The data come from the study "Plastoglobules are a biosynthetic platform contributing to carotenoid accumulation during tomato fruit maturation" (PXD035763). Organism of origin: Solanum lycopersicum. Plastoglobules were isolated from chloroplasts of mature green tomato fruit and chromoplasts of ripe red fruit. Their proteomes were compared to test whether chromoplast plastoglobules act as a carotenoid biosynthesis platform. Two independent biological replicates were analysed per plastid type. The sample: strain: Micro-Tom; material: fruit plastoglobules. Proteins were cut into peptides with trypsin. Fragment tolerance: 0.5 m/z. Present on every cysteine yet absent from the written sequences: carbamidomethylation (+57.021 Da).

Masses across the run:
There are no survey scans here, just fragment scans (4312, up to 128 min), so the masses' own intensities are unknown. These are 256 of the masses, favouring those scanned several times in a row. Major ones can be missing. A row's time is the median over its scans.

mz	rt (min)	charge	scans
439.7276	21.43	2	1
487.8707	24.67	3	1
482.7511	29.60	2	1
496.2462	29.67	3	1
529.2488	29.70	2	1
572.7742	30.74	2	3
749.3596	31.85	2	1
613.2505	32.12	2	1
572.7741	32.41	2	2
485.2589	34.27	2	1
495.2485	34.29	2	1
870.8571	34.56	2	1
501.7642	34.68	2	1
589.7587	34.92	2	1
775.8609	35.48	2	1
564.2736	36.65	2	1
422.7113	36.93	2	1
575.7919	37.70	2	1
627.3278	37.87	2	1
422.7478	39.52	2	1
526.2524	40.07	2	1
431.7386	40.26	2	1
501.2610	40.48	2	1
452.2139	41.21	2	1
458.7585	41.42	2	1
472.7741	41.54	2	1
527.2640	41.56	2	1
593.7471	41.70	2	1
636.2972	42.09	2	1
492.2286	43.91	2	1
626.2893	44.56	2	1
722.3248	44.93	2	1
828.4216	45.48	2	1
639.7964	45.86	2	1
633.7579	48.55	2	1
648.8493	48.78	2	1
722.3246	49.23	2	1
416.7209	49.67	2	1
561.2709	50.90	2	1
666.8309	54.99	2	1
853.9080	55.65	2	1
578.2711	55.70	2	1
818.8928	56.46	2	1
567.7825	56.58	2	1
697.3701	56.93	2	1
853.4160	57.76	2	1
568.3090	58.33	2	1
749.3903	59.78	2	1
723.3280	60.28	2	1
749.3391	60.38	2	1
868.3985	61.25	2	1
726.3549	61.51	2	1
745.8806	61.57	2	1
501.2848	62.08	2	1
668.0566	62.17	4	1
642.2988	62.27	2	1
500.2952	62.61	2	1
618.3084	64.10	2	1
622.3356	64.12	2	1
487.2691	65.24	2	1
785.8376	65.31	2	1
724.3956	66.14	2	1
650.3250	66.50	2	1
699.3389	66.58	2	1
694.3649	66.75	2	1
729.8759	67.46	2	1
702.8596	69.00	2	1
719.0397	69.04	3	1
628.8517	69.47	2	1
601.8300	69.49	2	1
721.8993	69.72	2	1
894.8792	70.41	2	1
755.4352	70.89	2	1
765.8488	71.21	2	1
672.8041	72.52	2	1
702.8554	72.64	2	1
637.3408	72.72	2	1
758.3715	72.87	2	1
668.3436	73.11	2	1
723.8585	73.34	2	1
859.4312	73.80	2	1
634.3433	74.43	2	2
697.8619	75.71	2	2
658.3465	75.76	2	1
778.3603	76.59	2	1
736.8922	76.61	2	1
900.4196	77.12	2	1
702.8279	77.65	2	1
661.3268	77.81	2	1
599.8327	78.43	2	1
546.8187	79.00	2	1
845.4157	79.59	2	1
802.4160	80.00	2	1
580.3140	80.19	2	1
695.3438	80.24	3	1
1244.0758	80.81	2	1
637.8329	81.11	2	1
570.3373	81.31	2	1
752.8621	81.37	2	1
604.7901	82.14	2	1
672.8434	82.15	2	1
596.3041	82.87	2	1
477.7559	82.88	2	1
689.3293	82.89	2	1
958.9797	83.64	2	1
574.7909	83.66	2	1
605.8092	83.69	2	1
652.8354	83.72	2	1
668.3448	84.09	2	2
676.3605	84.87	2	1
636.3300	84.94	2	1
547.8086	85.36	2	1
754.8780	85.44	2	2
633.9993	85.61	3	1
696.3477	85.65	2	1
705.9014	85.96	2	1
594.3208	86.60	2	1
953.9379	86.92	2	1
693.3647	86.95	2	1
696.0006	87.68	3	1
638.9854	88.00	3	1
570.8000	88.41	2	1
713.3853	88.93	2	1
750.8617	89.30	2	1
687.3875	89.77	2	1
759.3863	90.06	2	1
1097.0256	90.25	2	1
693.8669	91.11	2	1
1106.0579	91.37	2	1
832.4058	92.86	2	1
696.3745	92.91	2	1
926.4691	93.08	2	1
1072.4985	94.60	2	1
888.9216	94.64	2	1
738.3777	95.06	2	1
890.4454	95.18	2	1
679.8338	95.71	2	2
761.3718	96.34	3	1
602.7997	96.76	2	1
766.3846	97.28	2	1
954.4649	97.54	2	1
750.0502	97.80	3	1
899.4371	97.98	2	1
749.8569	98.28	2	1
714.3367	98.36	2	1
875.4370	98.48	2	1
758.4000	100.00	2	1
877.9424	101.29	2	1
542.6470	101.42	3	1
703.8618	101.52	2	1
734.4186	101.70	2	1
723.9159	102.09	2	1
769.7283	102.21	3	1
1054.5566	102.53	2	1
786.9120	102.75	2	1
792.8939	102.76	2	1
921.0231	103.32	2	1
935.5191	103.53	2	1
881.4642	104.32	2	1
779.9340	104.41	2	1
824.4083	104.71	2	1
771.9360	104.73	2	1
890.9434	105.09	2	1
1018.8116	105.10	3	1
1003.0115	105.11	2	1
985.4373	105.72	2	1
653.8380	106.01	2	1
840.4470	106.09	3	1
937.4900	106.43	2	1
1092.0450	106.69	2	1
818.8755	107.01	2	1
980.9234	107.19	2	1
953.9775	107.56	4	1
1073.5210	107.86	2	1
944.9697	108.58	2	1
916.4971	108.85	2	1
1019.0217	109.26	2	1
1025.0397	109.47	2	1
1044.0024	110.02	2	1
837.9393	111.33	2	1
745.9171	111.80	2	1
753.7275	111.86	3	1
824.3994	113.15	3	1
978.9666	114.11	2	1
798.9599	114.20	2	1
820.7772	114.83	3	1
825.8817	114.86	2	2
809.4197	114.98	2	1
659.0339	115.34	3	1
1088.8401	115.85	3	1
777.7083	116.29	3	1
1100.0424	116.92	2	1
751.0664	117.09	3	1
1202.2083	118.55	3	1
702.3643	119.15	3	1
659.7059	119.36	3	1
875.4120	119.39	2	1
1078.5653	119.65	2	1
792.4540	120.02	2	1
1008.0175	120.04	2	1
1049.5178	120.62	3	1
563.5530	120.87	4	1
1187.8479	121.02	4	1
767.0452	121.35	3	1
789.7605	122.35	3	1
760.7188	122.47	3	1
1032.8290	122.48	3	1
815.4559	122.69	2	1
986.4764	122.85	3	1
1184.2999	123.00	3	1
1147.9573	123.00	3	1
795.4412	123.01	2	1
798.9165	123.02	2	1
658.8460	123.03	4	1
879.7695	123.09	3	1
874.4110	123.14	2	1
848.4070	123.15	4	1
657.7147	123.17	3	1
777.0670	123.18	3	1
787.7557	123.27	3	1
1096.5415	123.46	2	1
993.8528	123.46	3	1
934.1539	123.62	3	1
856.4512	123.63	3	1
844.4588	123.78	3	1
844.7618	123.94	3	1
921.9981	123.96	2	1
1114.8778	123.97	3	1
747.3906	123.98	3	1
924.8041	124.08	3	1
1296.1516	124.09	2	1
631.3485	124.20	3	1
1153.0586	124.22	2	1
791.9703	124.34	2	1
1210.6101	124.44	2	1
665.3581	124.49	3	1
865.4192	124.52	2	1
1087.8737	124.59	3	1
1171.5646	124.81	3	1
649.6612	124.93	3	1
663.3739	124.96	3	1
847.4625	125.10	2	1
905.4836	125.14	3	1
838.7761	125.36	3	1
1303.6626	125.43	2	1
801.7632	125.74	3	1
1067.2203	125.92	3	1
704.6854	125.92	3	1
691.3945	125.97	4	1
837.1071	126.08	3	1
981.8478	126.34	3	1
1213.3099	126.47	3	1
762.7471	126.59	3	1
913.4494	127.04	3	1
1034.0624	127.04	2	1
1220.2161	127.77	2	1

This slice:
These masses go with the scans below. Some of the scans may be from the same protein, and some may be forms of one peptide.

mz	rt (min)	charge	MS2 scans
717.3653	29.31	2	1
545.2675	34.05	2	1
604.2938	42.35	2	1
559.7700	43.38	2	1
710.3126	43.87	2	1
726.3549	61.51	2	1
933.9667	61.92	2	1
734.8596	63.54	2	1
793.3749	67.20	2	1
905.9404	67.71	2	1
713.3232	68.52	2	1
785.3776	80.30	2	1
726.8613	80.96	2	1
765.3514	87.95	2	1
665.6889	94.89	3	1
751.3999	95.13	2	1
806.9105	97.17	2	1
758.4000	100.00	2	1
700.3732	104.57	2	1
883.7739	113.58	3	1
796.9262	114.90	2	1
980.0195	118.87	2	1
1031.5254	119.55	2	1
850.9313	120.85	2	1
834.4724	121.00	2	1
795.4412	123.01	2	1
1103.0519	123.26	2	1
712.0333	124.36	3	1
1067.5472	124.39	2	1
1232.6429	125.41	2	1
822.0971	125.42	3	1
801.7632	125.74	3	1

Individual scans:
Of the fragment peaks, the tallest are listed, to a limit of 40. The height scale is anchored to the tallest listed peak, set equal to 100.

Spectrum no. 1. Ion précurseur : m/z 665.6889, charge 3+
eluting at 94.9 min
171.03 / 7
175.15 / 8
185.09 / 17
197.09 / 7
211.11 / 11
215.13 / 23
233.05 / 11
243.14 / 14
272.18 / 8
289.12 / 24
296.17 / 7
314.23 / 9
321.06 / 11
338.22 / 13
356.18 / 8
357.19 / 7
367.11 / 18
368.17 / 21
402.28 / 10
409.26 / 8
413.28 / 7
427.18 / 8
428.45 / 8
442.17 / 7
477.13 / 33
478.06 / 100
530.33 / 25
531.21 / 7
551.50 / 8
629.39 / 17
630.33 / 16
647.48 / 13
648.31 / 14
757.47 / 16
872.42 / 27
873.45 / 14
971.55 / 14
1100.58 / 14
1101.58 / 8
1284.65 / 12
Fragment annotation: 175.15 (y1), 289.12 (y2), 402.28 (y3), 530.33 (y4), 629.39 (y5), 757.47 (y6), 872.42 (y7), 971.55 (y8), 1100.58 (y9), 1284.65 (y11), 243.14 (b2), 356.18 (b3), 427.18 (b4), 272.18 (y2-NH3), 338.22 (b3-H2O), 409.26 (b4-H2O), 215.13 (a2), 531.21 (y4 iso1), 873.45 (y7 iso1), 1101.58 (y9 iso1)
Peptide candidates:
#1 ELIAVANPSEVDQVQLNR: 0.99
Protein: Uncharacterized protein (LOC101262892, A0A3Q7J3G4)

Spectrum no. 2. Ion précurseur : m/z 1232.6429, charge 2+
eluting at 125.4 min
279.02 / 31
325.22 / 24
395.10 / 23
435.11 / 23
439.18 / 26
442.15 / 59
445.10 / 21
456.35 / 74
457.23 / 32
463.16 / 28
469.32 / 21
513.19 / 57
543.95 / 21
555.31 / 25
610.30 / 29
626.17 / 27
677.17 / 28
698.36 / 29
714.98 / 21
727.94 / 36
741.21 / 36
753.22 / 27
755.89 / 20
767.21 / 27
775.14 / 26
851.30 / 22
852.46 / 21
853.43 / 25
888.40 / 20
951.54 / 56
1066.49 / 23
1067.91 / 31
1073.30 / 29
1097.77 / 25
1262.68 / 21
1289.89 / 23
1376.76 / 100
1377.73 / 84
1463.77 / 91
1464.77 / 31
Fragment annotation: 456.35 (y4), 555.31 (y5), 852.46 (y8), 951.54 (y9), 1066.49 (y10), 1376.76 (y13), 1463.77 (y14), 279.02 (b2), 442.15 (b3), 513.19 (b4), 626.17 (b5), 741.21 (b6), 888.40 (b7), 439.18 (y4-NH3), 1262.68 (y12-NH3), 853.43 (y16-H2O(2+)), 1377.73 (y13 iso1), 1464.77 (y14 iso1)
Peptide candidates:
#1 DYYALDFLSPNVDVSPIVPALR: 0.99
Protein: Protein kinase domain-containing protein (A0A3Q7H4E5)

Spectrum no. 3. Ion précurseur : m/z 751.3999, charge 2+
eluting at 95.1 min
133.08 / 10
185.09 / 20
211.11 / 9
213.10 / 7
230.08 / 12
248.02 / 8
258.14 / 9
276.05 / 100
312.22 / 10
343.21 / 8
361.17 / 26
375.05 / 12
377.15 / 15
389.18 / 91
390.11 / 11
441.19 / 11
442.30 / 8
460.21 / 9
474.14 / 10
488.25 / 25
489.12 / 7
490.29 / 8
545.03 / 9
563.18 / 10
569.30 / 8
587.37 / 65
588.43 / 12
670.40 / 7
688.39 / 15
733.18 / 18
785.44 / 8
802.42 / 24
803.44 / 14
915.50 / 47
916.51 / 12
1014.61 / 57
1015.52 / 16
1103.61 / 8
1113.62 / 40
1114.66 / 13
Fragment annotation: 377.15 (y3), 490.29 (y4), 587.37 (y5), 688.39 (y6), 802.42 (y7), 915.50 (y8), 1014.61 (y9), 1113.62 (y10), 276.05 (b2), 389.18 (b3), 488.25 (b4), 670.40 (y6-H2O), 785.44 (y7-NH3), 133.08 (a1), 248.02 (a2), 361.17 (a3), 460.21 (a4), 258.14 (y2-H2O or b2-H2O), 569.30 (b5-H2O or y5-H2O), 390.11 (b3 iso1), 489.12 (b4 iso1), 588.43 (y5 iso1), 803.44 (y7 iso1), 916.51 (y8 iso1), 1015.52 (y9 iso1), 1114.66 (y10 iso1)
Peptide candidates:
#1 CDIVVINTPLTEK: 0.98
Protein: Formate dehydrogenase, mitochondrial (fdh, Q5NE18)

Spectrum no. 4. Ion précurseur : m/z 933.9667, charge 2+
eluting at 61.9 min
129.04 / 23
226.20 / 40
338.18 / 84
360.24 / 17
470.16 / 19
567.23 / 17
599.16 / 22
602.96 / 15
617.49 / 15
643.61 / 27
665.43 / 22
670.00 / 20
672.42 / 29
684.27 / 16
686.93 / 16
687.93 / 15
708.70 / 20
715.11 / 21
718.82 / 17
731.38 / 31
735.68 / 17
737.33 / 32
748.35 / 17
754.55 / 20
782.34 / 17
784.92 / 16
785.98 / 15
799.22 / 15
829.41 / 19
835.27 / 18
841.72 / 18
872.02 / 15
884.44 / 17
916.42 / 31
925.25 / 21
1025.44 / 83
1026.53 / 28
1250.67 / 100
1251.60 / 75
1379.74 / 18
Fragment annotation: 338.18 (y2), 567.23 (y5), 829.41 (y7), 1025.44 (y9), 1250.67 (y11), 1379.74 (y12), 884.44 (y16(2+)), 470.16 (b5-H2O), 599.16 (b6-H2O), 925.25 (prec-H2O(2+)), 1026.53 (y9 iso1), 1251.60 (y11 iso1)
Peptide candidates:
#1 VSATEEPKPVYVGGDYR: 0.99
Protein: Uncharacterized protein (LOC101262892, A0A3Q7J3G4)

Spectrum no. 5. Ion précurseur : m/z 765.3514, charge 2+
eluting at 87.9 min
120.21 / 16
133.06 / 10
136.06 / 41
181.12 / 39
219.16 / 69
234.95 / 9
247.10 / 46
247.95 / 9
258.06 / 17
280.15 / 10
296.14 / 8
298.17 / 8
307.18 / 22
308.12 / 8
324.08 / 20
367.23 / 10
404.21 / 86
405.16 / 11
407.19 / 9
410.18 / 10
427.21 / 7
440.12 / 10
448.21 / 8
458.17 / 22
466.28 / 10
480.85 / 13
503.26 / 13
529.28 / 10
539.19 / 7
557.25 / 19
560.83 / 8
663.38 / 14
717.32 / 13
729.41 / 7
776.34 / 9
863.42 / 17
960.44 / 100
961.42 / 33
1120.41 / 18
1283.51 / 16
Fragment annotation: 307.18 (y2), 404.21 (y3), 503.26 (y4), 663.38 (y5), 776.34 (y6), 863.42 (y7), 960.44 (y8), 480.85 (y8(2+)), 1120.41 (y9), 560.83 (y9(2+)), 1283.51 (y10), 247.10 (b2), 410.18 (b3), 219.16 (a2), 136.06 (imm. Y), 405.16 (y3 iso1), 961.42 (y8 iso1)
Peptide candidates:
#1 FVYCPSLCVPCK: 0.99
Protein: Uncharacterized protein (LOC544001, Q40129)

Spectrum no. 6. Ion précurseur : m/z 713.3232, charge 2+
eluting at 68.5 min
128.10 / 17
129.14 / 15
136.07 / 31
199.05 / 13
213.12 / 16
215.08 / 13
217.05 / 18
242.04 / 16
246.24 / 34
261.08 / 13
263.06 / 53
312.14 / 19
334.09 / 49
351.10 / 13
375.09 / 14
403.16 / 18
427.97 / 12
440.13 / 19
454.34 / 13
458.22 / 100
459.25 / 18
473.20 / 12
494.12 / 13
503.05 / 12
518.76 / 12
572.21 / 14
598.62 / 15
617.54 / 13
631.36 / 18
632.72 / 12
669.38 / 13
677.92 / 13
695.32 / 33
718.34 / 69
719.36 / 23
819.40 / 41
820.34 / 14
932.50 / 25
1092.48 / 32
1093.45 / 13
Fragment annotation: 246.24 (y2), 458.22 (y4), 718.34 (y6), 819.40 (y7), 932.50 (y8), 1092.48 (y9), 263.06 (b2), 334.09 (b3), 494.12 (b4), 136.07 (imm. Y), 459.25 (y4 iso1), 719.36 (y6 iso1), 820.34 (y7 iso1), 1093.45 (y9 iso1)
Peptide candidates:
#1 M(ox)DACITPYPDVK: 0.99
Protein: Methyltransferase (LOC101261439, A0A3Q7HS61)

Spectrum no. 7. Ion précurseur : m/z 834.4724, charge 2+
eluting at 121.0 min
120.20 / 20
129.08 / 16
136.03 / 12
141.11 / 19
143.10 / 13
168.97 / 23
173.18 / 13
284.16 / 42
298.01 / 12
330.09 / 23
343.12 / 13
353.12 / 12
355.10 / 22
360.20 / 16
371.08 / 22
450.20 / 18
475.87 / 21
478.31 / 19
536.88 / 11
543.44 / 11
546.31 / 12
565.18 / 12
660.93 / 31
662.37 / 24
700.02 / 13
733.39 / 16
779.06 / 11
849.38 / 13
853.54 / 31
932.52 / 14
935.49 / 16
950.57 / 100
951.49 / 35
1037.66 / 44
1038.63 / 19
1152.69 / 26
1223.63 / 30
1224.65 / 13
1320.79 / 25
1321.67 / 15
Fragment annotation: 360.20 (y4), 853.54 (y9), 950.57 (y10), 475.87 (y10(2+)), 1037.66 (y11), 1152.69 (y12), 1223.63 (y13), 1320.79 (y14), 660.93 (y14(2+)), 129.08 (y1-H2O), 343.12 (y4-NH3), 330.09 (b3-H2O), 173.18 (a2), 120.20 (imm. F), 951.49 (y10 iso1), 1038.63 (y11 iso1), 1224.65 (y13 iso1), 1321.67 (y14 iso1)
Peptide candidates:
#1 LSFPADSPPLAVIAAAK: 0.90
Protein: glutamate--tRNA ligase (LOC101244420, A0A3Q7EQU1)

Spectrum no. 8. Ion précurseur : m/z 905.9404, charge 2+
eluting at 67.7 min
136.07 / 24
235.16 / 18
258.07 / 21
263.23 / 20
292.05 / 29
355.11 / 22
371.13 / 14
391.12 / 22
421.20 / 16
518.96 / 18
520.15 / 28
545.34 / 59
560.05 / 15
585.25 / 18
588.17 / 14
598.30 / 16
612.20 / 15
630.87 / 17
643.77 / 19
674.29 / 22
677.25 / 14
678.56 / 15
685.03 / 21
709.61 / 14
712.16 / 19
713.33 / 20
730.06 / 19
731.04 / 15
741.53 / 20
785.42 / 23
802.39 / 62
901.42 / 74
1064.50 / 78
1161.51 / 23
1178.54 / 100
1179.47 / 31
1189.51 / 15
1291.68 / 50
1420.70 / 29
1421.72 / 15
Fragment annotation: 545.34 (y5), 674.29 (y6), 802.39 (y7), 901.42 (y8), 1064.50 (y9), 1178.54 (y10), 1291.68 (y11), 1420.70 (y12), 263.23 (b2), 391.12 (b3), 520.15 (b4), 785.42 (y7-NH3), 1161.51 (y10-NH3), 235.16 (a2), 136.07 (imm. Y), 1179.47 (y10 iso1), 1421.72 (y12 iso1)
Peptide candidates:
#1 VYQELNYVQEGQNAR: 0.99
Protein: Protein kinase domain-containing protein (A0A3Q7H4E5)

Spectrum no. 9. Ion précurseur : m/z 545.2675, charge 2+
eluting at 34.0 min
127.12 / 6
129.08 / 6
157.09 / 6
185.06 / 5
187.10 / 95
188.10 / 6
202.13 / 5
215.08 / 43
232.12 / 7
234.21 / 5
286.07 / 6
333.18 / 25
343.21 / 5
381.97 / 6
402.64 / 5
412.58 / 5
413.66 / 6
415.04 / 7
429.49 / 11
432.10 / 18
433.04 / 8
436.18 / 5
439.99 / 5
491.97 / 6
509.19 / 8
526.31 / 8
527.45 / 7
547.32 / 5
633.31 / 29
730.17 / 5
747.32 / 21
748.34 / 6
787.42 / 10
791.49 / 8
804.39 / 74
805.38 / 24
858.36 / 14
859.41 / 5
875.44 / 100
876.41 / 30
Fragment annotation: 232.12 (y2), 333.18 (y3), 432.10 (y4), 633.31 (y6), 747.32 (y7), 804.39 (y8), 402.64 (y8(2+)), 875.44 (y9), 215.08 (b2), 286.07 (b3), 343.21 (b4), 858.36 (b9), 157.09 (y1-H2O), 787.42 (y8-NH3), 429.49 (y9-H2O(2+)), 526.31 (b6-H2O), 187.10 (a2), 748.34 (y7 iso1), 805.38 (y8 iso1), 859.41 (b9 iso1), 876.41 (y9 iso1)
Peptide candidates:
#1 DVAGNSNVTGR: 0.99
Protein: Protein kinase domain-containing protein (A0A3Q7H4E5)

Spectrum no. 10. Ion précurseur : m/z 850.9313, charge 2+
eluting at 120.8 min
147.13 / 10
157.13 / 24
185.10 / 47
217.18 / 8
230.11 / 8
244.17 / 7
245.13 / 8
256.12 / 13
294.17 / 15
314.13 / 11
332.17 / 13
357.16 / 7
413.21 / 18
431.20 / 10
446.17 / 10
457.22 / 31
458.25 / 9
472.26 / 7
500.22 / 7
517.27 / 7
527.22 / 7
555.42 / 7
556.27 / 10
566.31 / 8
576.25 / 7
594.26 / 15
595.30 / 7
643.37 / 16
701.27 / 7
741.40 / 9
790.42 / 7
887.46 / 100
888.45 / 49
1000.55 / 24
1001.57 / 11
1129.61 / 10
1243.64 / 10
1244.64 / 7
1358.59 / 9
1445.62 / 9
Fragment annotation: 147.13 (y1), 294.17 (y2), 457.22 (y3), 556.27 (y4), 643.37 (y5), 790.42 (y6), 887.46 (y7), 1000.55 (y8), 1129.61 (y9), 1243.64 (y10), 1358.59 (y11), 1445.62 (y12), 185.10 (b2), 256.12 (b3), 458.25 (b5), 701.27 (b7), 1244.64 (b12), 555.42 (b6-NH3), 157.13 (a2), 888.45 (y7 iso1), 1001.57 (y8 iso1)
Peptide candidates:
#1 LAASDNELPFSVYFK: 0.99
Protein: Uncharacterized protein (LOC544001, Q40129)

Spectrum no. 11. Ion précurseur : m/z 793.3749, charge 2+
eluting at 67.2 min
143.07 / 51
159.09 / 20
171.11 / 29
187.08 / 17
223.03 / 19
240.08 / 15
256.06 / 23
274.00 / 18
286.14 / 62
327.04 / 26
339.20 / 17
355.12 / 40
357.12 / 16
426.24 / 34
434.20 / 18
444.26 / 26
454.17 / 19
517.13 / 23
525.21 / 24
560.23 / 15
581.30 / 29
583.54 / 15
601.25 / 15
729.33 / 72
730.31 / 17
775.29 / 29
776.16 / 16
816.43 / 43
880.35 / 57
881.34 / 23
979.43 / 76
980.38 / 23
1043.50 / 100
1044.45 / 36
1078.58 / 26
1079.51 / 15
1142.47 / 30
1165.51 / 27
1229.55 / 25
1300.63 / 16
Fragment annotation: 434.20 (y4), 581.30 (y5), 880.35 (y8), 1043.50 (y9), 1142.47 (y10), 1229.55 (y11), 1300.63 (y12), 171.11 (b2), 286.14 (b3), 357.12 (b4), 444.26 (b5), 339.20 (b4-H2O), 426.24 (b5-H2O), 525.21 (b6-H2O), 143.07 (a2), 775.29 (b8-H2O or y7-H2O), 881.34 (y8 iso1), 1044.45 (y9 iso1)
Peptide candidates:
#1 AVDASVYSPDM(ox)LSSK: 0.99
Protein: Protein kinase domain-containing protein (A0A3Q7H4E5)

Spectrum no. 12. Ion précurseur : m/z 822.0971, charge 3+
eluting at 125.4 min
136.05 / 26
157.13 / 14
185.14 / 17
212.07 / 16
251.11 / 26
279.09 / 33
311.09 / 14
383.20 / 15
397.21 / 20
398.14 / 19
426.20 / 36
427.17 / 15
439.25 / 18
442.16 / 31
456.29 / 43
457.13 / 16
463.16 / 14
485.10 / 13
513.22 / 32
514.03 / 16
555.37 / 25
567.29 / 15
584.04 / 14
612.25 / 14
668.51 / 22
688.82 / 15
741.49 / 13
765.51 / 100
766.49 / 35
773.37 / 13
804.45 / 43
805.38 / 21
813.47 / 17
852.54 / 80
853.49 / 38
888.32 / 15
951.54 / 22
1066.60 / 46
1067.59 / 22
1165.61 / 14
The same neutral mass as scan 2, at another charge and at about the same time. Shared peaks include that scan's b3, b4, b7, y4, y5, y8, y9 and y10.
Fragment annotation: 456.29 (y4), 555.37 (y5), 668.51 (y6), 765.51 (y7), 383.20 (y7(2+)), 852.54 (y8), 951.54 (y9), 1066.60 (y10), 1165.61 (y11), 688.82 (y13(2+)), 279.09 (b2), 442.16 (b3), 513.22 (b4), 888.32 (b7), 157.13 (y1-H2O), 439.25 (y4-NH3), 251.11 (a2), 136.05 (imm. Y), 457.13 (y4 iso1), 766.49 (y7 iso1), 853.49 (y8 iso1), 1067.59 (y10 iso1)
Peptide candidates:
#1 DYYALDFLSPNVDVSPIVPALR: 0.99
Protein: Protein kinase domain-containing protein (A0A3Q7H4E5)

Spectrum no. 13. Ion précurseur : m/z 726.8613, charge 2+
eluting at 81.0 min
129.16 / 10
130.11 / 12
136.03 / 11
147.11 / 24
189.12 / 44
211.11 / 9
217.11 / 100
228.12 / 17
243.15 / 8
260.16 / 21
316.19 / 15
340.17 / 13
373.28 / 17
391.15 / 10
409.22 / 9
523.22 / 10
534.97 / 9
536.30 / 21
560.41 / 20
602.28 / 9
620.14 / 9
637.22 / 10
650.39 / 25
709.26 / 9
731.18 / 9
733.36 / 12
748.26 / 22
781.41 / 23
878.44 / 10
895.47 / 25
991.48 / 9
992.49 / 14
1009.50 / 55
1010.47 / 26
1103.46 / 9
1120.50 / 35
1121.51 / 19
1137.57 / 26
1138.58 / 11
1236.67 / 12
Fragment annotation: 147.11 (y1), 260.16 (y2), 373.28 (y3), 536.30 (y4), 650.39 (y5), 781.41 (y6), 391.15 (y6(2+)), 895.47 (y7), 1009.50 (y8), 1137.57 (y9), 1236.67 (y10), 217.11 (b2), 316.19 (b3), 129.16 (y1-H2O), 130.11 (y1-NH3), 243.15 (y2-NH3), 878.44 (y7-NH3), 991.48 (y8-H2O), 992.49 (y8-NH3), 1120.50 (y9-NH3), 189.12 (a2), 136.03 (imm. Y), 1010.47 (y8 iso1), 1121.51 (y9-NH3 iso1), 1138.58 (y9 iso1)
Peptide candidates:
#1 SEVQNNMNYLLK: 0.99
Protein: Serine aminopeptidase S33 domain-containing protein (A0A3Q7EMS3)

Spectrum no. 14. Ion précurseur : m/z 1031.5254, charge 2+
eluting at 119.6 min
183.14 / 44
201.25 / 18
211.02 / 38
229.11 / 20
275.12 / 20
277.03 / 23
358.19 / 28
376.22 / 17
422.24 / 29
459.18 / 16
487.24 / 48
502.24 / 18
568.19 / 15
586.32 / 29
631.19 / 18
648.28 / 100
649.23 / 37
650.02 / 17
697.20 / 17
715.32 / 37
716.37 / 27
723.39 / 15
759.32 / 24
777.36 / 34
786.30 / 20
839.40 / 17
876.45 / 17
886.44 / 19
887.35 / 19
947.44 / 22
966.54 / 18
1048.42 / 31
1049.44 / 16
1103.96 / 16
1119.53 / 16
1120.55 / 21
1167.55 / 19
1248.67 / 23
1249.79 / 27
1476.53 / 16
Fragment annotation: 275.12 (y2), 422.24 (y3), 648.28 (y5), 777.36 (y6), 876.45 (y7), 947.44 (y8), 1048.42 (y9), 1119.53 (y10), 1248.67 (y11), 229.11 (b2), 586.32 (b5), 715.32 (b6), 631.19 (y5-NH3), 759.32 (y6-H2O), 211.02 (b2-H2O), 568.19 (b5-H2O), 697.20 (b6-H2O), 649.23 (y5 iso1), 1049.44 (y9 iso1)
Peptide candidates:
#1 EVPLFEVEATAVEPEFQK: 0.99
Protein: DUF7906 domain-containing protein (LOC101264054, A0A3Q7EYA0)

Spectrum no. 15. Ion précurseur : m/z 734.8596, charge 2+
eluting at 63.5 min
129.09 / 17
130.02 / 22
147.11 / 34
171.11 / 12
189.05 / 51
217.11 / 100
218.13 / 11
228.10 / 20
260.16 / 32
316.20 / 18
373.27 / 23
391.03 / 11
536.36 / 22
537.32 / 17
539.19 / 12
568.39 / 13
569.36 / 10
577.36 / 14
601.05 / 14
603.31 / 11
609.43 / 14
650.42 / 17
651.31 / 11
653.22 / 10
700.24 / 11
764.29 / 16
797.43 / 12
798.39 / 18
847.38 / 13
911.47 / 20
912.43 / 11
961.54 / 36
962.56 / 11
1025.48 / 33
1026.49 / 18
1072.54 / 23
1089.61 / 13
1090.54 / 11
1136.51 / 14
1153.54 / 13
Compared with scan 13, this peptide measures about 16.00 Da heavier. The peaks in common include scan 13's b2, b3, y1, y2, y3, y4 and y5. Shifted by that mass: scan 13's y6 to 797.43, y7 to 911.47, y8 to 1025.48, y9 to 1153.54.
Fragment annotation: 147.11 (y1), 260.16 (y2), 373.27 (y3), 536.36 (y4), 650.42 (y5), 797.43 (y6), 911.47 (y7), 1025.48 (y8), 1153.54 (y9), 577.36 (y9(2+)), 217.11 (b2), 316.20 (b3), 129.09 (y1-H2O), 130.02 (y1-NH3), 1136.51 (y9-NH3), 189.05 (a2), 912.43 (y7 iso1), 1026.49 (y8 iso1)
Peptide candidates:
#1 SEVQNNM(ox)NYLLK: 0.99
Protein: Serine aminopeptidase S33 domain-containing protein (A0A3Q7EMS3)

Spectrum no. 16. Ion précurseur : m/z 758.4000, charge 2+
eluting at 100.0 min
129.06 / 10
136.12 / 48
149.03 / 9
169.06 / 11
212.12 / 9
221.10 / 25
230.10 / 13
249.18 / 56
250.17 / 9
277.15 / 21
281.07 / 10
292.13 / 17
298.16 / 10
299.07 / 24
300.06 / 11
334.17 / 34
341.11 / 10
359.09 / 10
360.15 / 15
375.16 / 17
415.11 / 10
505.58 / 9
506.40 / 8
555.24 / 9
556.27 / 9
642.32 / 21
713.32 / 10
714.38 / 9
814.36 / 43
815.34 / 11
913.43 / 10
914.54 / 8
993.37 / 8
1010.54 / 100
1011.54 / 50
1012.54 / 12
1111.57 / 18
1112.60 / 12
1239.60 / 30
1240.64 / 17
Fragment annotation: 555.24 (y4), 642.32 (y5), 713.32 (y6), 814.36 (y7), 913.43 (y8), 1010.54 (y9), 1111.57 (y10), 556.27 (y10(2+)), 1239.60 (y12), 277.15 (b2), 334.17 (b3), 129.06 (y1-H2O), 249.18 (a2), 136.12 (imm. Y), 815.34 (y7 iso1), 1011.54 (y9 iso1), 1112.60 (y10 iso1), 1240.64 (y12 iso1)
Peptide candidates:
#1 LYGATPVTASNFFK: 0.99
Protein: Serine aminopeptidase S33 domain-containing protein (A0A3Q7EMS3)

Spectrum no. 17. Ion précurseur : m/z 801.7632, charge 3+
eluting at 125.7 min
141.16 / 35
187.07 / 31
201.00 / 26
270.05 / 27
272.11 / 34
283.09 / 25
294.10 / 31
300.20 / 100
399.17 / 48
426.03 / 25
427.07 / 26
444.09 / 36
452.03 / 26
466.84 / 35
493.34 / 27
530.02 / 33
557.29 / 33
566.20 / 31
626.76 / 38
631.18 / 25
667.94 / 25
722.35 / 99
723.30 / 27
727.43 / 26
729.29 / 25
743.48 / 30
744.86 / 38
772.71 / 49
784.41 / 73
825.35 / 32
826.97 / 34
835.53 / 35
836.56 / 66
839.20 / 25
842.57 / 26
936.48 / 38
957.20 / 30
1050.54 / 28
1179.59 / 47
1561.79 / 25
Fragment annotation: 566.20 (y4), 722.35 (y6), 835.53 (y7), 936.48 (y8), 1050.54 (y9), 1179.59 (y10), 1561.79 (y14), 300.20 (b2), 399.17 (b3), 530.02 (b4), 743.48 (b6), 842.57 (b7), 272.11 (a2), 723.30 (y6 iso1)
Peptide candidates:
#1 LWVMNVVPTIAENTLGVVYER: 0.99
Protein: Methyltransferase (LOC101261439, A0A3Q7HS61)

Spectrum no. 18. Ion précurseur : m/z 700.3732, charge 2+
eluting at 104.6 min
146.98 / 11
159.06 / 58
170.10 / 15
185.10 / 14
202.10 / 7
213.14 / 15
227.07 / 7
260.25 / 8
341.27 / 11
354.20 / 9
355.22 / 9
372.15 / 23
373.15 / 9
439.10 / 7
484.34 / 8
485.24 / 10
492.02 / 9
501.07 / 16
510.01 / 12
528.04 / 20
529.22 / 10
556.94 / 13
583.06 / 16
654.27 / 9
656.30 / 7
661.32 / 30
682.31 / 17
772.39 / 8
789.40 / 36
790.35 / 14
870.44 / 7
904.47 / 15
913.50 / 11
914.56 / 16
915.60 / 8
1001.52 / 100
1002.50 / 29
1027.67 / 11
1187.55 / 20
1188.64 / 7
Fragment annotation: 661.32 (y5), 789.40 (y6), 904.47 (y7), 1001.52 (y8), 1187.55 (y9), 213.14 (b2), 772.39 (y6-NH3), 185.10 (a2), 159.06 (imm. W), 790.35 (y6 iso1), 1002.50 (y8 iso1), 1188.64 (y9 iso1)
Peptide candidates:
#1 VIWPDQPEFIR: 0.99
Protein: Serine aminopeptidase S33 domain-containing protein (A0A3Q7EMS3)

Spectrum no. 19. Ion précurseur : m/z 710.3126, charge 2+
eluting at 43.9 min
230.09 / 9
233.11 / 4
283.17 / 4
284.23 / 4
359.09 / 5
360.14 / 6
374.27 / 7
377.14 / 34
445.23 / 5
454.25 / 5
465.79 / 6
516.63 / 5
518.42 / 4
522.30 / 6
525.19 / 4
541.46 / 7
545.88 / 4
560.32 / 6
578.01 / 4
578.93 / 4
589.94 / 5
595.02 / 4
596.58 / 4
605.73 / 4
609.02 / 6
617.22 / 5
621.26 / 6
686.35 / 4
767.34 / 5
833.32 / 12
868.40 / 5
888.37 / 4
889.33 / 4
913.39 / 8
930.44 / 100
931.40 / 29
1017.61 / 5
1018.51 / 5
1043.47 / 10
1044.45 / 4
Fragment annotation: 374.27 (y3), 617.22 (y5), 833.32 (y7), 930.44 (y8), 465.79 (y8(2+)), 1043.47 (y9), 522.30 (y9(2+)), 230.09 (b2), 377.14 (b3), 913.39 (y8-NH3), 359.09 (b3-H2O), 360.14 (b3-NH3), 889.33 (a8), 931.40 (y8 iso1), 1044.45 (y9 iso1)
Peptide candidates:
#1 DNM(ox)LPSENEAQR: 0.99
Protein: Serine aminopeptidase S33 domain-containing protein (A0A3Q7EMS3)

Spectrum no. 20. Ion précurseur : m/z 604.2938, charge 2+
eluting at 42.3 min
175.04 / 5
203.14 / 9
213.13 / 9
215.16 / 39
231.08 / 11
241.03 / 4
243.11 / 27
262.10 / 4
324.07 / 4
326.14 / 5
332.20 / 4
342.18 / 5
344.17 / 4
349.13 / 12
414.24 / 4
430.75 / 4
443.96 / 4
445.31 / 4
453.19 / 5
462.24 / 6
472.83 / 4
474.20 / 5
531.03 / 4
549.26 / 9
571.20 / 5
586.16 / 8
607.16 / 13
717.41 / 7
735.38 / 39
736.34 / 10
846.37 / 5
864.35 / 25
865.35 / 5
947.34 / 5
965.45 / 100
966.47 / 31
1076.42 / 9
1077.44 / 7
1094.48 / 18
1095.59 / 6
Fragment annotation: 175.04 (y1), 262.10 (y2), 349.13 (y3), 462.24 (y4), 549.26 (y5), 735.38 (y7), 864.35 (y8), 965.45 (y9), 1094.48 (y10), 243.11 (b2), 344.17 (b3), 332.20 (y3-NH3), 717.41 (y7-H2O), 846.37 (y8-H2O), 947.34 (y9-H2O), 1076.42 (y10-H2O), 326.14 (b3-H2O), 215.16 (a2), 736.34 (y7 iso1), 865.35 (y8 iso1), 966.47 (y9 iso1), 1095.59 (y10 iso1)
Peptide candidates:
#1 IETEEGSISSR: 0.99
Protein: DUF7906 domain-containing protein (LOC101264054, A0A3Q7EYA0)

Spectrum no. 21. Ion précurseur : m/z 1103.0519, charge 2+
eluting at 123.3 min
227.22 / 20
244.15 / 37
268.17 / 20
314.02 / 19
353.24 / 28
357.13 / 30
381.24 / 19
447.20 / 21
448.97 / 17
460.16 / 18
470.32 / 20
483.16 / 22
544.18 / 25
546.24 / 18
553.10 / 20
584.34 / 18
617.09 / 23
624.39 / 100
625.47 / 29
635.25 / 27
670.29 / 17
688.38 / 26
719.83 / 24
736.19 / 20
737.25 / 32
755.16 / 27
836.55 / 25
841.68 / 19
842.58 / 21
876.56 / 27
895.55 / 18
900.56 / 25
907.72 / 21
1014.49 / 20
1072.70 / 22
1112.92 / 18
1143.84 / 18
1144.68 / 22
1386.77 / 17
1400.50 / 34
Fragment annotation: 244.15 (y2), 357.13 (y3), 470.32 (y4), 624.39 (y6), 900.56 (y8), 1144.68 (y10), 1386.77 (y12), 635.25 (b6), 617.09 (b6-H2O), 625.47 (y6 iso1)
Peptide candidates:
#1 ADM(ox)DGEIANQMLYIPGLLPK: 0.99
Protein: Serine aminopeptidase S33 domain-containing protein (A0A3Q7EMS3)

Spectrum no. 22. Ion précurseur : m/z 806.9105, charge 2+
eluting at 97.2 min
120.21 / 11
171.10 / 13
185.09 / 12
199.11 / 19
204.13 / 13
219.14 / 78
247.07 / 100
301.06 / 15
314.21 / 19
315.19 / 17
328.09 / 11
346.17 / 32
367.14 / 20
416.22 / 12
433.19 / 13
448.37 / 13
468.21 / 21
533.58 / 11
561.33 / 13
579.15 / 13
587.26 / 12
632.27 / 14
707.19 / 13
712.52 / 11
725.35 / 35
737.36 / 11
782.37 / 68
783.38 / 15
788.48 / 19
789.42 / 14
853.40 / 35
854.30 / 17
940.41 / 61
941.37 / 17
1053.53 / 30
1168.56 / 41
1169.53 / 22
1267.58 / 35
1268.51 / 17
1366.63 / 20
Fragment annotation: 204.13 (y2), 367.14 (y3), 468.21 (y4), 725.35 (y6), 782.37 (y7), 853.40 (y8), 940.41 (y9), 1053.53 (y10), 1168.56 (y11), 1267.58 (y12), 1366.63 (y13), 247.07 (b2), 346.17 (b3), 328.09 (b3-H2O), 219.14 (a2), 783.38 (y7 iso1), 854.30 (y8 iso1), 941.37 (y9 iso1), 1169.53 (y11 iso1), 1268.51 (y12 iso1)
Peptide candidates:
#1 FVVVDLSAGPCTYGK: 0.90
Protein: DUF7906 domain-containing protein (LOC101264054, A0A3Q7EYA0)

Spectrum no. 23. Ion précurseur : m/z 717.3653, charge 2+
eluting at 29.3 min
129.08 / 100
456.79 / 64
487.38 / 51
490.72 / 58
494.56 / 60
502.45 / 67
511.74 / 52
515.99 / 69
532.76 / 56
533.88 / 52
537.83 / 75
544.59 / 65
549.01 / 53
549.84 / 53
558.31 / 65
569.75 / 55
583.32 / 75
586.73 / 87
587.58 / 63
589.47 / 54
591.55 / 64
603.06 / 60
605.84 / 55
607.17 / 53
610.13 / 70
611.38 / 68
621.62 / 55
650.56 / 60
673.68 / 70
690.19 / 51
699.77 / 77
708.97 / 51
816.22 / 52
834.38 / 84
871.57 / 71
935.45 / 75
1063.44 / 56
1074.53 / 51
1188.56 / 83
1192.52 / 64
Fragment annotation: 690.19 (y7), 834.38 (y9), 935.45 (y10), 1063.44 (y11), 1192.52 (y12), 1074.53 (b11), 1188.56 (b12), 129.08 (y1-H2O), 583.32 (b5-NH3)
Peptide candidates:
#1 KLEQTSGDSGANVK: 0.99
Protein: V-type proton ATPase subunit G (LOC101258944, A0A3Q7G327)

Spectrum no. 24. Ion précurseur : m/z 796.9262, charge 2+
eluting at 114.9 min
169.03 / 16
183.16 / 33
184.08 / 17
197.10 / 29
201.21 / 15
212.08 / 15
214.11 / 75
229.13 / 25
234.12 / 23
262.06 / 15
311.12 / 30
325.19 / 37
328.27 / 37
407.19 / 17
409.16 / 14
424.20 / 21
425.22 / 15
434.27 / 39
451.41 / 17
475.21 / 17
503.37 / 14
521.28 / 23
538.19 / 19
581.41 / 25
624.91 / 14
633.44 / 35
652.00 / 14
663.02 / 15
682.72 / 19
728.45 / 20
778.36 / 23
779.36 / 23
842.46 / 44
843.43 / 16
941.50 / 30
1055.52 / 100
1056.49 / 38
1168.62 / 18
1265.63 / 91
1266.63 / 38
Fragment annotation: 234.12 (y2), 434.27 (y4), 581.41 (y5), 728.45 (y6), 842.46 (y7), 941.50 (y8), 1055.52 (y9), 1168.62 (y10), 1265.63 (y11), 633.44 (y11(2+)), 214.11 (b2), 328.27 (b3), 425.22 (b4), 538.19 (b5), 197.10 (b2-NH3), 311.12 (b3-NH3), 407.19 (b4-H2O), 521.28 (b5-NH3), 843.43 (y7 iso1), 1056.49 (y9 iso1), 1266.63 (y11 iso1)
Peptide candidates:
#1 VNNPINVNFFSLSK: 0.99
Protein: Uncharacterized protein (LOC544001, Q40129)

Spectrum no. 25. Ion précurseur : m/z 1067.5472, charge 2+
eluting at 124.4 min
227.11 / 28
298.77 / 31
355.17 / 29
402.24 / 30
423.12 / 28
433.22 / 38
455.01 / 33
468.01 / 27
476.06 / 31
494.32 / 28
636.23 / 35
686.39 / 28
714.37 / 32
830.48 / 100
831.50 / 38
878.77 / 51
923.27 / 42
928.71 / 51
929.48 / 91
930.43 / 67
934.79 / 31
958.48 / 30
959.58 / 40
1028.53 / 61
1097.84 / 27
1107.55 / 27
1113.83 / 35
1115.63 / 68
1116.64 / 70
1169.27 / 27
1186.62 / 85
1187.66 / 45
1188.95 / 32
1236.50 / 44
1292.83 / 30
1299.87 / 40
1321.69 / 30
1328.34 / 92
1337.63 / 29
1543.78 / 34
Fragment annotation: 476.06 (y4), 830.48 (y8), 929.48 (y9), 1028.53 (y10), 1115.63 (y11), 1186.62 (y12), 1299.87 (y13), 1543.78 (y15), 402.24 (y3-NH3), 227.11 (b3-NH3), 831.50 (y8 iso1), 930.43 (y9 iso1), 1187.66 (y12 iso1)
Peptide candidates:
#1 GADAYIDELASVVPIGSGMIR: 0.90
Protein: Methyltransferase (LOC101261439, A0A3Q7HS61)

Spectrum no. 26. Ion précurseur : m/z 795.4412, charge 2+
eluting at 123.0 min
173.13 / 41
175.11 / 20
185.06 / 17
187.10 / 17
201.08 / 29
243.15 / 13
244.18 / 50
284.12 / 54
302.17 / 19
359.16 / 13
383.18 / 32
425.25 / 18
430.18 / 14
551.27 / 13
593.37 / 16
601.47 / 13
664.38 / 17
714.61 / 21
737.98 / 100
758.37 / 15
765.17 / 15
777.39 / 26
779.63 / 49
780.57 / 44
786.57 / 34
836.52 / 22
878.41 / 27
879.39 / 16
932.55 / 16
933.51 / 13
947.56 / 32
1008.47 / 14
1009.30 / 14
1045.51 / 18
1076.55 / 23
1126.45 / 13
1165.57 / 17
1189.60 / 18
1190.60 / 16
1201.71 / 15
Fragment annotation: 244.18 (y2), 359.16 (y3), 430.18 (y4), 593.37 (y5), 777.39 (y7), 947.56 (y9), 1076.55 (y10), 1189.60 (y11), 201.08 (b2), 302.17 (b3), 284.12 (b3-H2O), 383.18 (b4-H2O), 173.13 (a2), 786.57 (prec-H2O(2+)), 1190.60 (y11 iso1)
Peptide candidates:
#1 SLTVLEGLALYADPK: 0.99
Protein: Protein kinase domain-containing protein (A0A3Q7H4E5)

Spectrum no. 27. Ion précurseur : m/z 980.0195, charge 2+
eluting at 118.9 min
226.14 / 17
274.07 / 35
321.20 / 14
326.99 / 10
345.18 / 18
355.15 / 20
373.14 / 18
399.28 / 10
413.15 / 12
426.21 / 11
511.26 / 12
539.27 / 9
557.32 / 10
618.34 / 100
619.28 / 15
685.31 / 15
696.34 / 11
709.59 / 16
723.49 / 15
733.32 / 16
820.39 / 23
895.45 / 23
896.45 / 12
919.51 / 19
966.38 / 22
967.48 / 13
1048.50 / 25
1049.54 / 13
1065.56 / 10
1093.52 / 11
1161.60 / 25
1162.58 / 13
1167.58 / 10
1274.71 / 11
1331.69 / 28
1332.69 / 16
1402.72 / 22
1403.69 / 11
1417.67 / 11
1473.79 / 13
Fragment annotation: 321.20 (y3), 618.34 (y6), 733.32 (y7), 820.39 (y8), 919.51 (y9), 1048.50 (y10), 1161.60 (y11), 1274.71 (y12), 1331.69 (y13), 1402.72 (y14), 1473.79 (y15), 274.07 (b3), 373.14 (b4), 557.32 (b6), 685.31 (b8), 355.15 (b4-H2O), 539.27 (b6-H2O), 345.18 (a4), 619.28 (y6 iso1), 1049.54 (y10 iso1), 1162.58 (y11 iso1), 1332.69 (y13 iso1), 1403.69 (y14 iso1)
Peptide candidates:
#1 SADVLAAGLLEVSDPSLSSK: 0.99
Protein: DUF7906 domain-containing protein (LOC101264054, A0A3Q7EYA0)

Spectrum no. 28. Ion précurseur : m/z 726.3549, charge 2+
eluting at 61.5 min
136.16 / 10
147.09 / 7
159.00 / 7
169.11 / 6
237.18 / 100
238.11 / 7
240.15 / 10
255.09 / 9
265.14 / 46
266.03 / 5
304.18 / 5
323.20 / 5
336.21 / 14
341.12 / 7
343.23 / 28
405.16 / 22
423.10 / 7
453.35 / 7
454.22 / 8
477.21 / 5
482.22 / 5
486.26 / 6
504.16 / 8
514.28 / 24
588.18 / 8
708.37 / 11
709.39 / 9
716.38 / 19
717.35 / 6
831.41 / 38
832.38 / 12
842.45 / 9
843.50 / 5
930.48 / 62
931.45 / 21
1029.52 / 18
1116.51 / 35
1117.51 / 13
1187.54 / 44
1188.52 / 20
Fragment annotation: 147.09 (y1), 343.23 (y3), 514.28 (y5), 716.38 (y7), 831.41 (y8), 930.48 (y9), 1029.52 (y10), 1116.51 (y11), 1187.54 (y12), 265.14 (b2), 336.21 (b3), 423.10 (b4), 405.16 (b4-H2O), 504.16 (b5-H2O), 237.18 (a2), 708.37 (a7), 136.16 (imm. Y), 832.38 (y8 iso1), 931.45 (y9 iso1), 1117.51 (y11 iso1)
Peptide candidates:
#1 TYASVVDSDGNPVK: 0.99
Protein: Uncharacterized protein (LOC544001, Q40129)

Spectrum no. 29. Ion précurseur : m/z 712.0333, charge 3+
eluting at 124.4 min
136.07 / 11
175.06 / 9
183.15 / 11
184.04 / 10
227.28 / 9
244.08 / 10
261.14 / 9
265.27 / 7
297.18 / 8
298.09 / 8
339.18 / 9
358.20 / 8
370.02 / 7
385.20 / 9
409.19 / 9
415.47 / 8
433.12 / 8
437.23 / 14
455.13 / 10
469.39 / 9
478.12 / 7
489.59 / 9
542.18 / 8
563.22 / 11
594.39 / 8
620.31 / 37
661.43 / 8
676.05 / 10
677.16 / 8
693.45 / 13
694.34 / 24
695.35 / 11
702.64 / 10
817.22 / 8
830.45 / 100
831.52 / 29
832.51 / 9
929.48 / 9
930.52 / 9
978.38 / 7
Fragment annotation: 175.06 (y1), 620.31 (y6), 830.45 (y8), 929.48 (y9), 244.08 (b3), 478.12 (b5), 297.18 (b4-H2O), 817.22 (b8-H2O), 563.22 (y5 or a6), 136.07 (imm. Y), 831.52 (y8 iso1)
Peptide candidates:
#1 GADAYIDELASVVPIGSGMIR: 0.90
Protein: Methyltransferase (LOC101261439, A0A3Q7HS61)

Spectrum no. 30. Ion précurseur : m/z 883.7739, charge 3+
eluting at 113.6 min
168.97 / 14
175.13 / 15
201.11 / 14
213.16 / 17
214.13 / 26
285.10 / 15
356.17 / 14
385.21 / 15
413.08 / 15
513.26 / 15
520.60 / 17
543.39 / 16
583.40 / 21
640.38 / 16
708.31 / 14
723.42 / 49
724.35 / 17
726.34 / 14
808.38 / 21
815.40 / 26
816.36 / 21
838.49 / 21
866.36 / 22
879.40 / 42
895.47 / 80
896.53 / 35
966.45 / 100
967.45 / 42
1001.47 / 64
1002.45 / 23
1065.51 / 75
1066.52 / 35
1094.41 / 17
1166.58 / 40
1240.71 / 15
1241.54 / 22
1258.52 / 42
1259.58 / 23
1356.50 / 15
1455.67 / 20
Fragment annotation: 175.13 (y1), 808.38 (y6), 879.40 (y7), 1065.51 (y9), 214.13 (b3), 285.10 (b4), 356.17 (b5), 413.08 (b6), 726.34 (b9), 513.26 (b12(2+)), 708.31 (b9-H2O), 385.21 (a6), 1066.52 (y9 iso1)
Peptide candidates:
#1 AAAAAGLTVAEVTGSNTVSVAEDELM(ox)R: 0.90
Protein: Formate dehydrogenase, mitochondrial (fdh, Q5NE18)

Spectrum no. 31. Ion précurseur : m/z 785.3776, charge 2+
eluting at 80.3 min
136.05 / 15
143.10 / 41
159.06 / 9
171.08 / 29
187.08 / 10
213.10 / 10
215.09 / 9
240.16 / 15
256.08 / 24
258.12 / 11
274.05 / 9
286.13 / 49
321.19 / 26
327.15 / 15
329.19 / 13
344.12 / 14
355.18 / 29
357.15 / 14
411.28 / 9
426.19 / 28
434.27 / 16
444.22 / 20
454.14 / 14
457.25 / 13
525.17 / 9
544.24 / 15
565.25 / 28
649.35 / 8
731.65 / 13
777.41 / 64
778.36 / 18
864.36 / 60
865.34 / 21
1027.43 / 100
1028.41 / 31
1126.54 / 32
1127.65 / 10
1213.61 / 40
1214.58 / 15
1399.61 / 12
Relative to scan 11, this peptide measures about 15.99 Da lighter. Recurring here: that scan's b2, b3, b4, b5 and y4. Shifted by that mass: that scan's y5 to 565.25, y8 to 864.36, y9 to 1027.43, y10 to 1126.54, y11 to 1213.61.
Fragment annotation: 321.19 (y3), 434.27 (y4), 565.25 (y5), 777.41 (y7), 864.36 (y8), 1027.43 (y9), 1126.54 (y10), 1213.61 (y11), 1399.61 (y13), 171.08 (b2), 286.13 (b3), 357.15 (b4), 444.22 (b5), 426.19 (b5-H2O), 525.17 (b6-H2O), 143.10 (a2), 258.12 (a3), 329.19 (a4), 136.05 (imm. Y), 778.36 (y7 iso1), 865.34 (y8 iso1), 1028.41 (y9 iso1), 1127.65 (y10 iso1), 1214.58 (y11 iso1)
Peptide candidates:
#1 AVDASVYSPDMLSSK: 0.99
Protein: Protein kinase domain-containing protein (A0A3Q7H4E5)

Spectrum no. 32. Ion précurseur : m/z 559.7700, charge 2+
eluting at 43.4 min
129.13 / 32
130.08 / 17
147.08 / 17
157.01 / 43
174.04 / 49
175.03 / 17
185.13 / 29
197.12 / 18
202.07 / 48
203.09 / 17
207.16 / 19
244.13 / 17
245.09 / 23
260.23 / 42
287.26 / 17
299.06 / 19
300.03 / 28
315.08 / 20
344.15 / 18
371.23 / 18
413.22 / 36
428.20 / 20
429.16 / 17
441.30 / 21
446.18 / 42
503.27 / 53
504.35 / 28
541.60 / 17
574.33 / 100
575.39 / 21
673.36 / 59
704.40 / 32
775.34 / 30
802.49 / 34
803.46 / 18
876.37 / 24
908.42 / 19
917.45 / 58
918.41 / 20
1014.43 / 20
Fragment annotation: 147.08 (y1), 260.23 (y2), 503.27 (y5), 574.33 (y6), 673.36 (y7), 802.49 (y8), 917.45 (y9), 202.07 (b2), 129.13 (y1-H2O), 371.23 (y3-H2O), 185.13 (b2-NH3), 299.06 (b3-H2O), 300.03 (b3-NH3), 174.04 (a2), 428.20 (b4-H2O or y4-H2O), 446.18 (b4 or y4), 575.39 (y6 iso1), 803.46 (y8 iso1), 918.41 (y9 iso1)
Peptide candidates:
#1 NSDEVAGGELK: 0.99
Protein: Methyltransferase (LOC101261439, A0A3Q7HS61)

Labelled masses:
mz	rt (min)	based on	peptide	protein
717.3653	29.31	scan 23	KLEQTSGDSGANVK	V-type proton ATPase subunit G (A0A3Q7G327)
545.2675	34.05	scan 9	DVAGNSNVTGR	Protein kinase domain-containing protein (A0A3Q7H4E5)
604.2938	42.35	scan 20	IETEEGSISSR	DUF7906 domain-containing protein (A0A3Q7EYA0)
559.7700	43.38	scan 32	NSDEVAGGELK	Methyltransferase (A0A3Q7HS61)
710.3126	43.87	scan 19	DNM(ox)LPSENEAQR	Serine aminopeptidase S33 domain-containing protein (A0A3Q7EMS3)
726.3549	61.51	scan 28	TYASVVDSDGNPVK	Uncharacterized protein (Q40129)
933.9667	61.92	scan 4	VSATEEPKPVYVGGDYR	Uncharacterized protein (A0A3Q7J3G4)
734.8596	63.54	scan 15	SEVQNNM(ox)NYLLK	Serine aminopeptidase S33 domain-containing protein (A0A3Q7EMS3)
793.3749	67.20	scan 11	AVDASVYSPDM(ox)LSSK	Protein kinase domain-containing protein (A0A3Q7H4E5)
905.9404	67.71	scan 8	VYQELNYVQEGQNAR	Protein kinase domain-containing protein (A0A3Q7H4E5)
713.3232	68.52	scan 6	M(ox)DACITPYPDVK	Methyltransferase (A0A3Q7HS61)
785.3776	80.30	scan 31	AVDASVYSPDMLSSK	Protein kinase domain-containing protein (A0A3Q7H4E5)
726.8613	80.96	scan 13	SEVQNNMNYLLK	Serine aminopeptidase S33 domain-containing protein (A0A3Q7EMS3)
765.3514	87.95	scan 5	FVYCPSLCVPCK	Uncharacterized protein (Q40129)
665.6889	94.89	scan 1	ELIAVANPSEVDQVQLNR	Uncharacterized protein (A0A3Q7J3G4)
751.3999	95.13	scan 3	CDIVVINTPLTEK	fdh
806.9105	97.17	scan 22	FVVVDLSAGPCTYGK	DUF7906 domain-containing protein (A0A3Q7EYA0)
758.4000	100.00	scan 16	LYGATPVTASNFFK	Serine aminopeptidase S33 domain-containing protein (A0A3Q7EMS3)
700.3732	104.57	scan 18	VIWPDQPEFIR	Serine aminopeptidase S33 domain-containing protein (A0A3Q7EMS3)
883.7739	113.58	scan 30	AAAAAGLTVAEVTGSNTVSVAEDELM(ox)R	fdh
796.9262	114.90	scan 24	VNNPINVNFFSLSK	Uncharacterized protein (Q40129)
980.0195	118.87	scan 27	SADVLAAGLLEVSDPSLSSK	DUF7906 domain-containing protein (A0A3Q7EYA0)
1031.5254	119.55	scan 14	EVPLFEVEATAVEPEFQK	DUF7906 domain-containing protein (A0A3Q7EYA0)
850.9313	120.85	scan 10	LAASDNELPFSVYFK	Uncharacterized protein (Q40129)
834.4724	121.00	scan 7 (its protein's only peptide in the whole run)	LSFPADSPPLAVIAAAK	glutamate--tRNA ligase (A0A3Q7EQU1) (rests on one peptide)
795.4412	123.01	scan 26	SLTVLEGLALYADPK	Protein kinase domain-containing protein (A0A3Q7H4E5)
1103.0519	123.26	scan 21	ADM(ox)DGEIANQMLYIPGLLPK	Serine aminopeptidase S33 domain-containing protein (A0A3Q7EMS3)
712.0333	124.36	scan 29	GADAYIDELASVVPIGSGMIR	Methyltransferase (A0A3Q7HS61)
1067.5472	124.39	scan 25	GADAYIDELASVVPIGSGMIR	Methyltransferase (A0A3Q7HS61)
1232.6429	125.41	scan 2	DYYALDFLSPNVDVSPIVPALR	Protein kinase domain-containing protein (A0A3Q7H4E5)
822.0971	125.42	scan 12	DYYALDFLSPNVDVSPIVPALR	Protein kinase domain-containing protein (A0A3Q7H4E5)
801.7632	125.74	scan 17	LWVMNVVPTIAENTLGVVYER	Methyltransferase (A0A3Q7HS61)

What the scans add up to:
- Scans 1 and 4: 2 peptides of Uncharacterized protein (LOC101262892, A0A3Q7J3G4). These scans cover residues 281-297 and 400-417 of its 504 residues.
- Scans 2, 8, 9, 11, 12, 26 and 31: 5 peptides of Protein kinase domain-containing protein (A0A3Q7H4E5). These scans cover residues 60-70, 95-109, 296-310, 435-456 and 500-514 of its 705 residues.
- Scans 3 and 30: 2 peptides of Formate dehydrogenase, mitochondrial (fdh, Q5NE18). These scans cover residues 134-160 and 251-263 of its 381 residues.
- Scans 5, 10, 24 and 28: 4 peptides of Uncharacterized protein (LOC544001, Q40129). These scans cover residues 40-53, 117-130, 176-187 and 208-222 of its 225 residues.
- Scans 6, 17, 25, 29 and 32: 4 peptides of Methyltransferase (LOC101261439, A0A3Q7HS61). These scans cover residues 189-209, 386-408 and 482-502 of its 616 residues.
- Scans 13, 15, 16, 18, 19 and 21: 5 peptides of Serine aminopeptidase S33 domain-containing protein (A0A3Q7EMS3). These scans cover residues 157-168, 322-335, 363-373, 429-448 and 485-496 of its 527 residues.
- Scans 14, 20, 22 and 27: 4 peptides of DUF7906 domain-containing protein (LOC101264054, A0A3Q7EYA0). These scans cover residues 122-139, 228-253 and 410-429 of its 771 residues.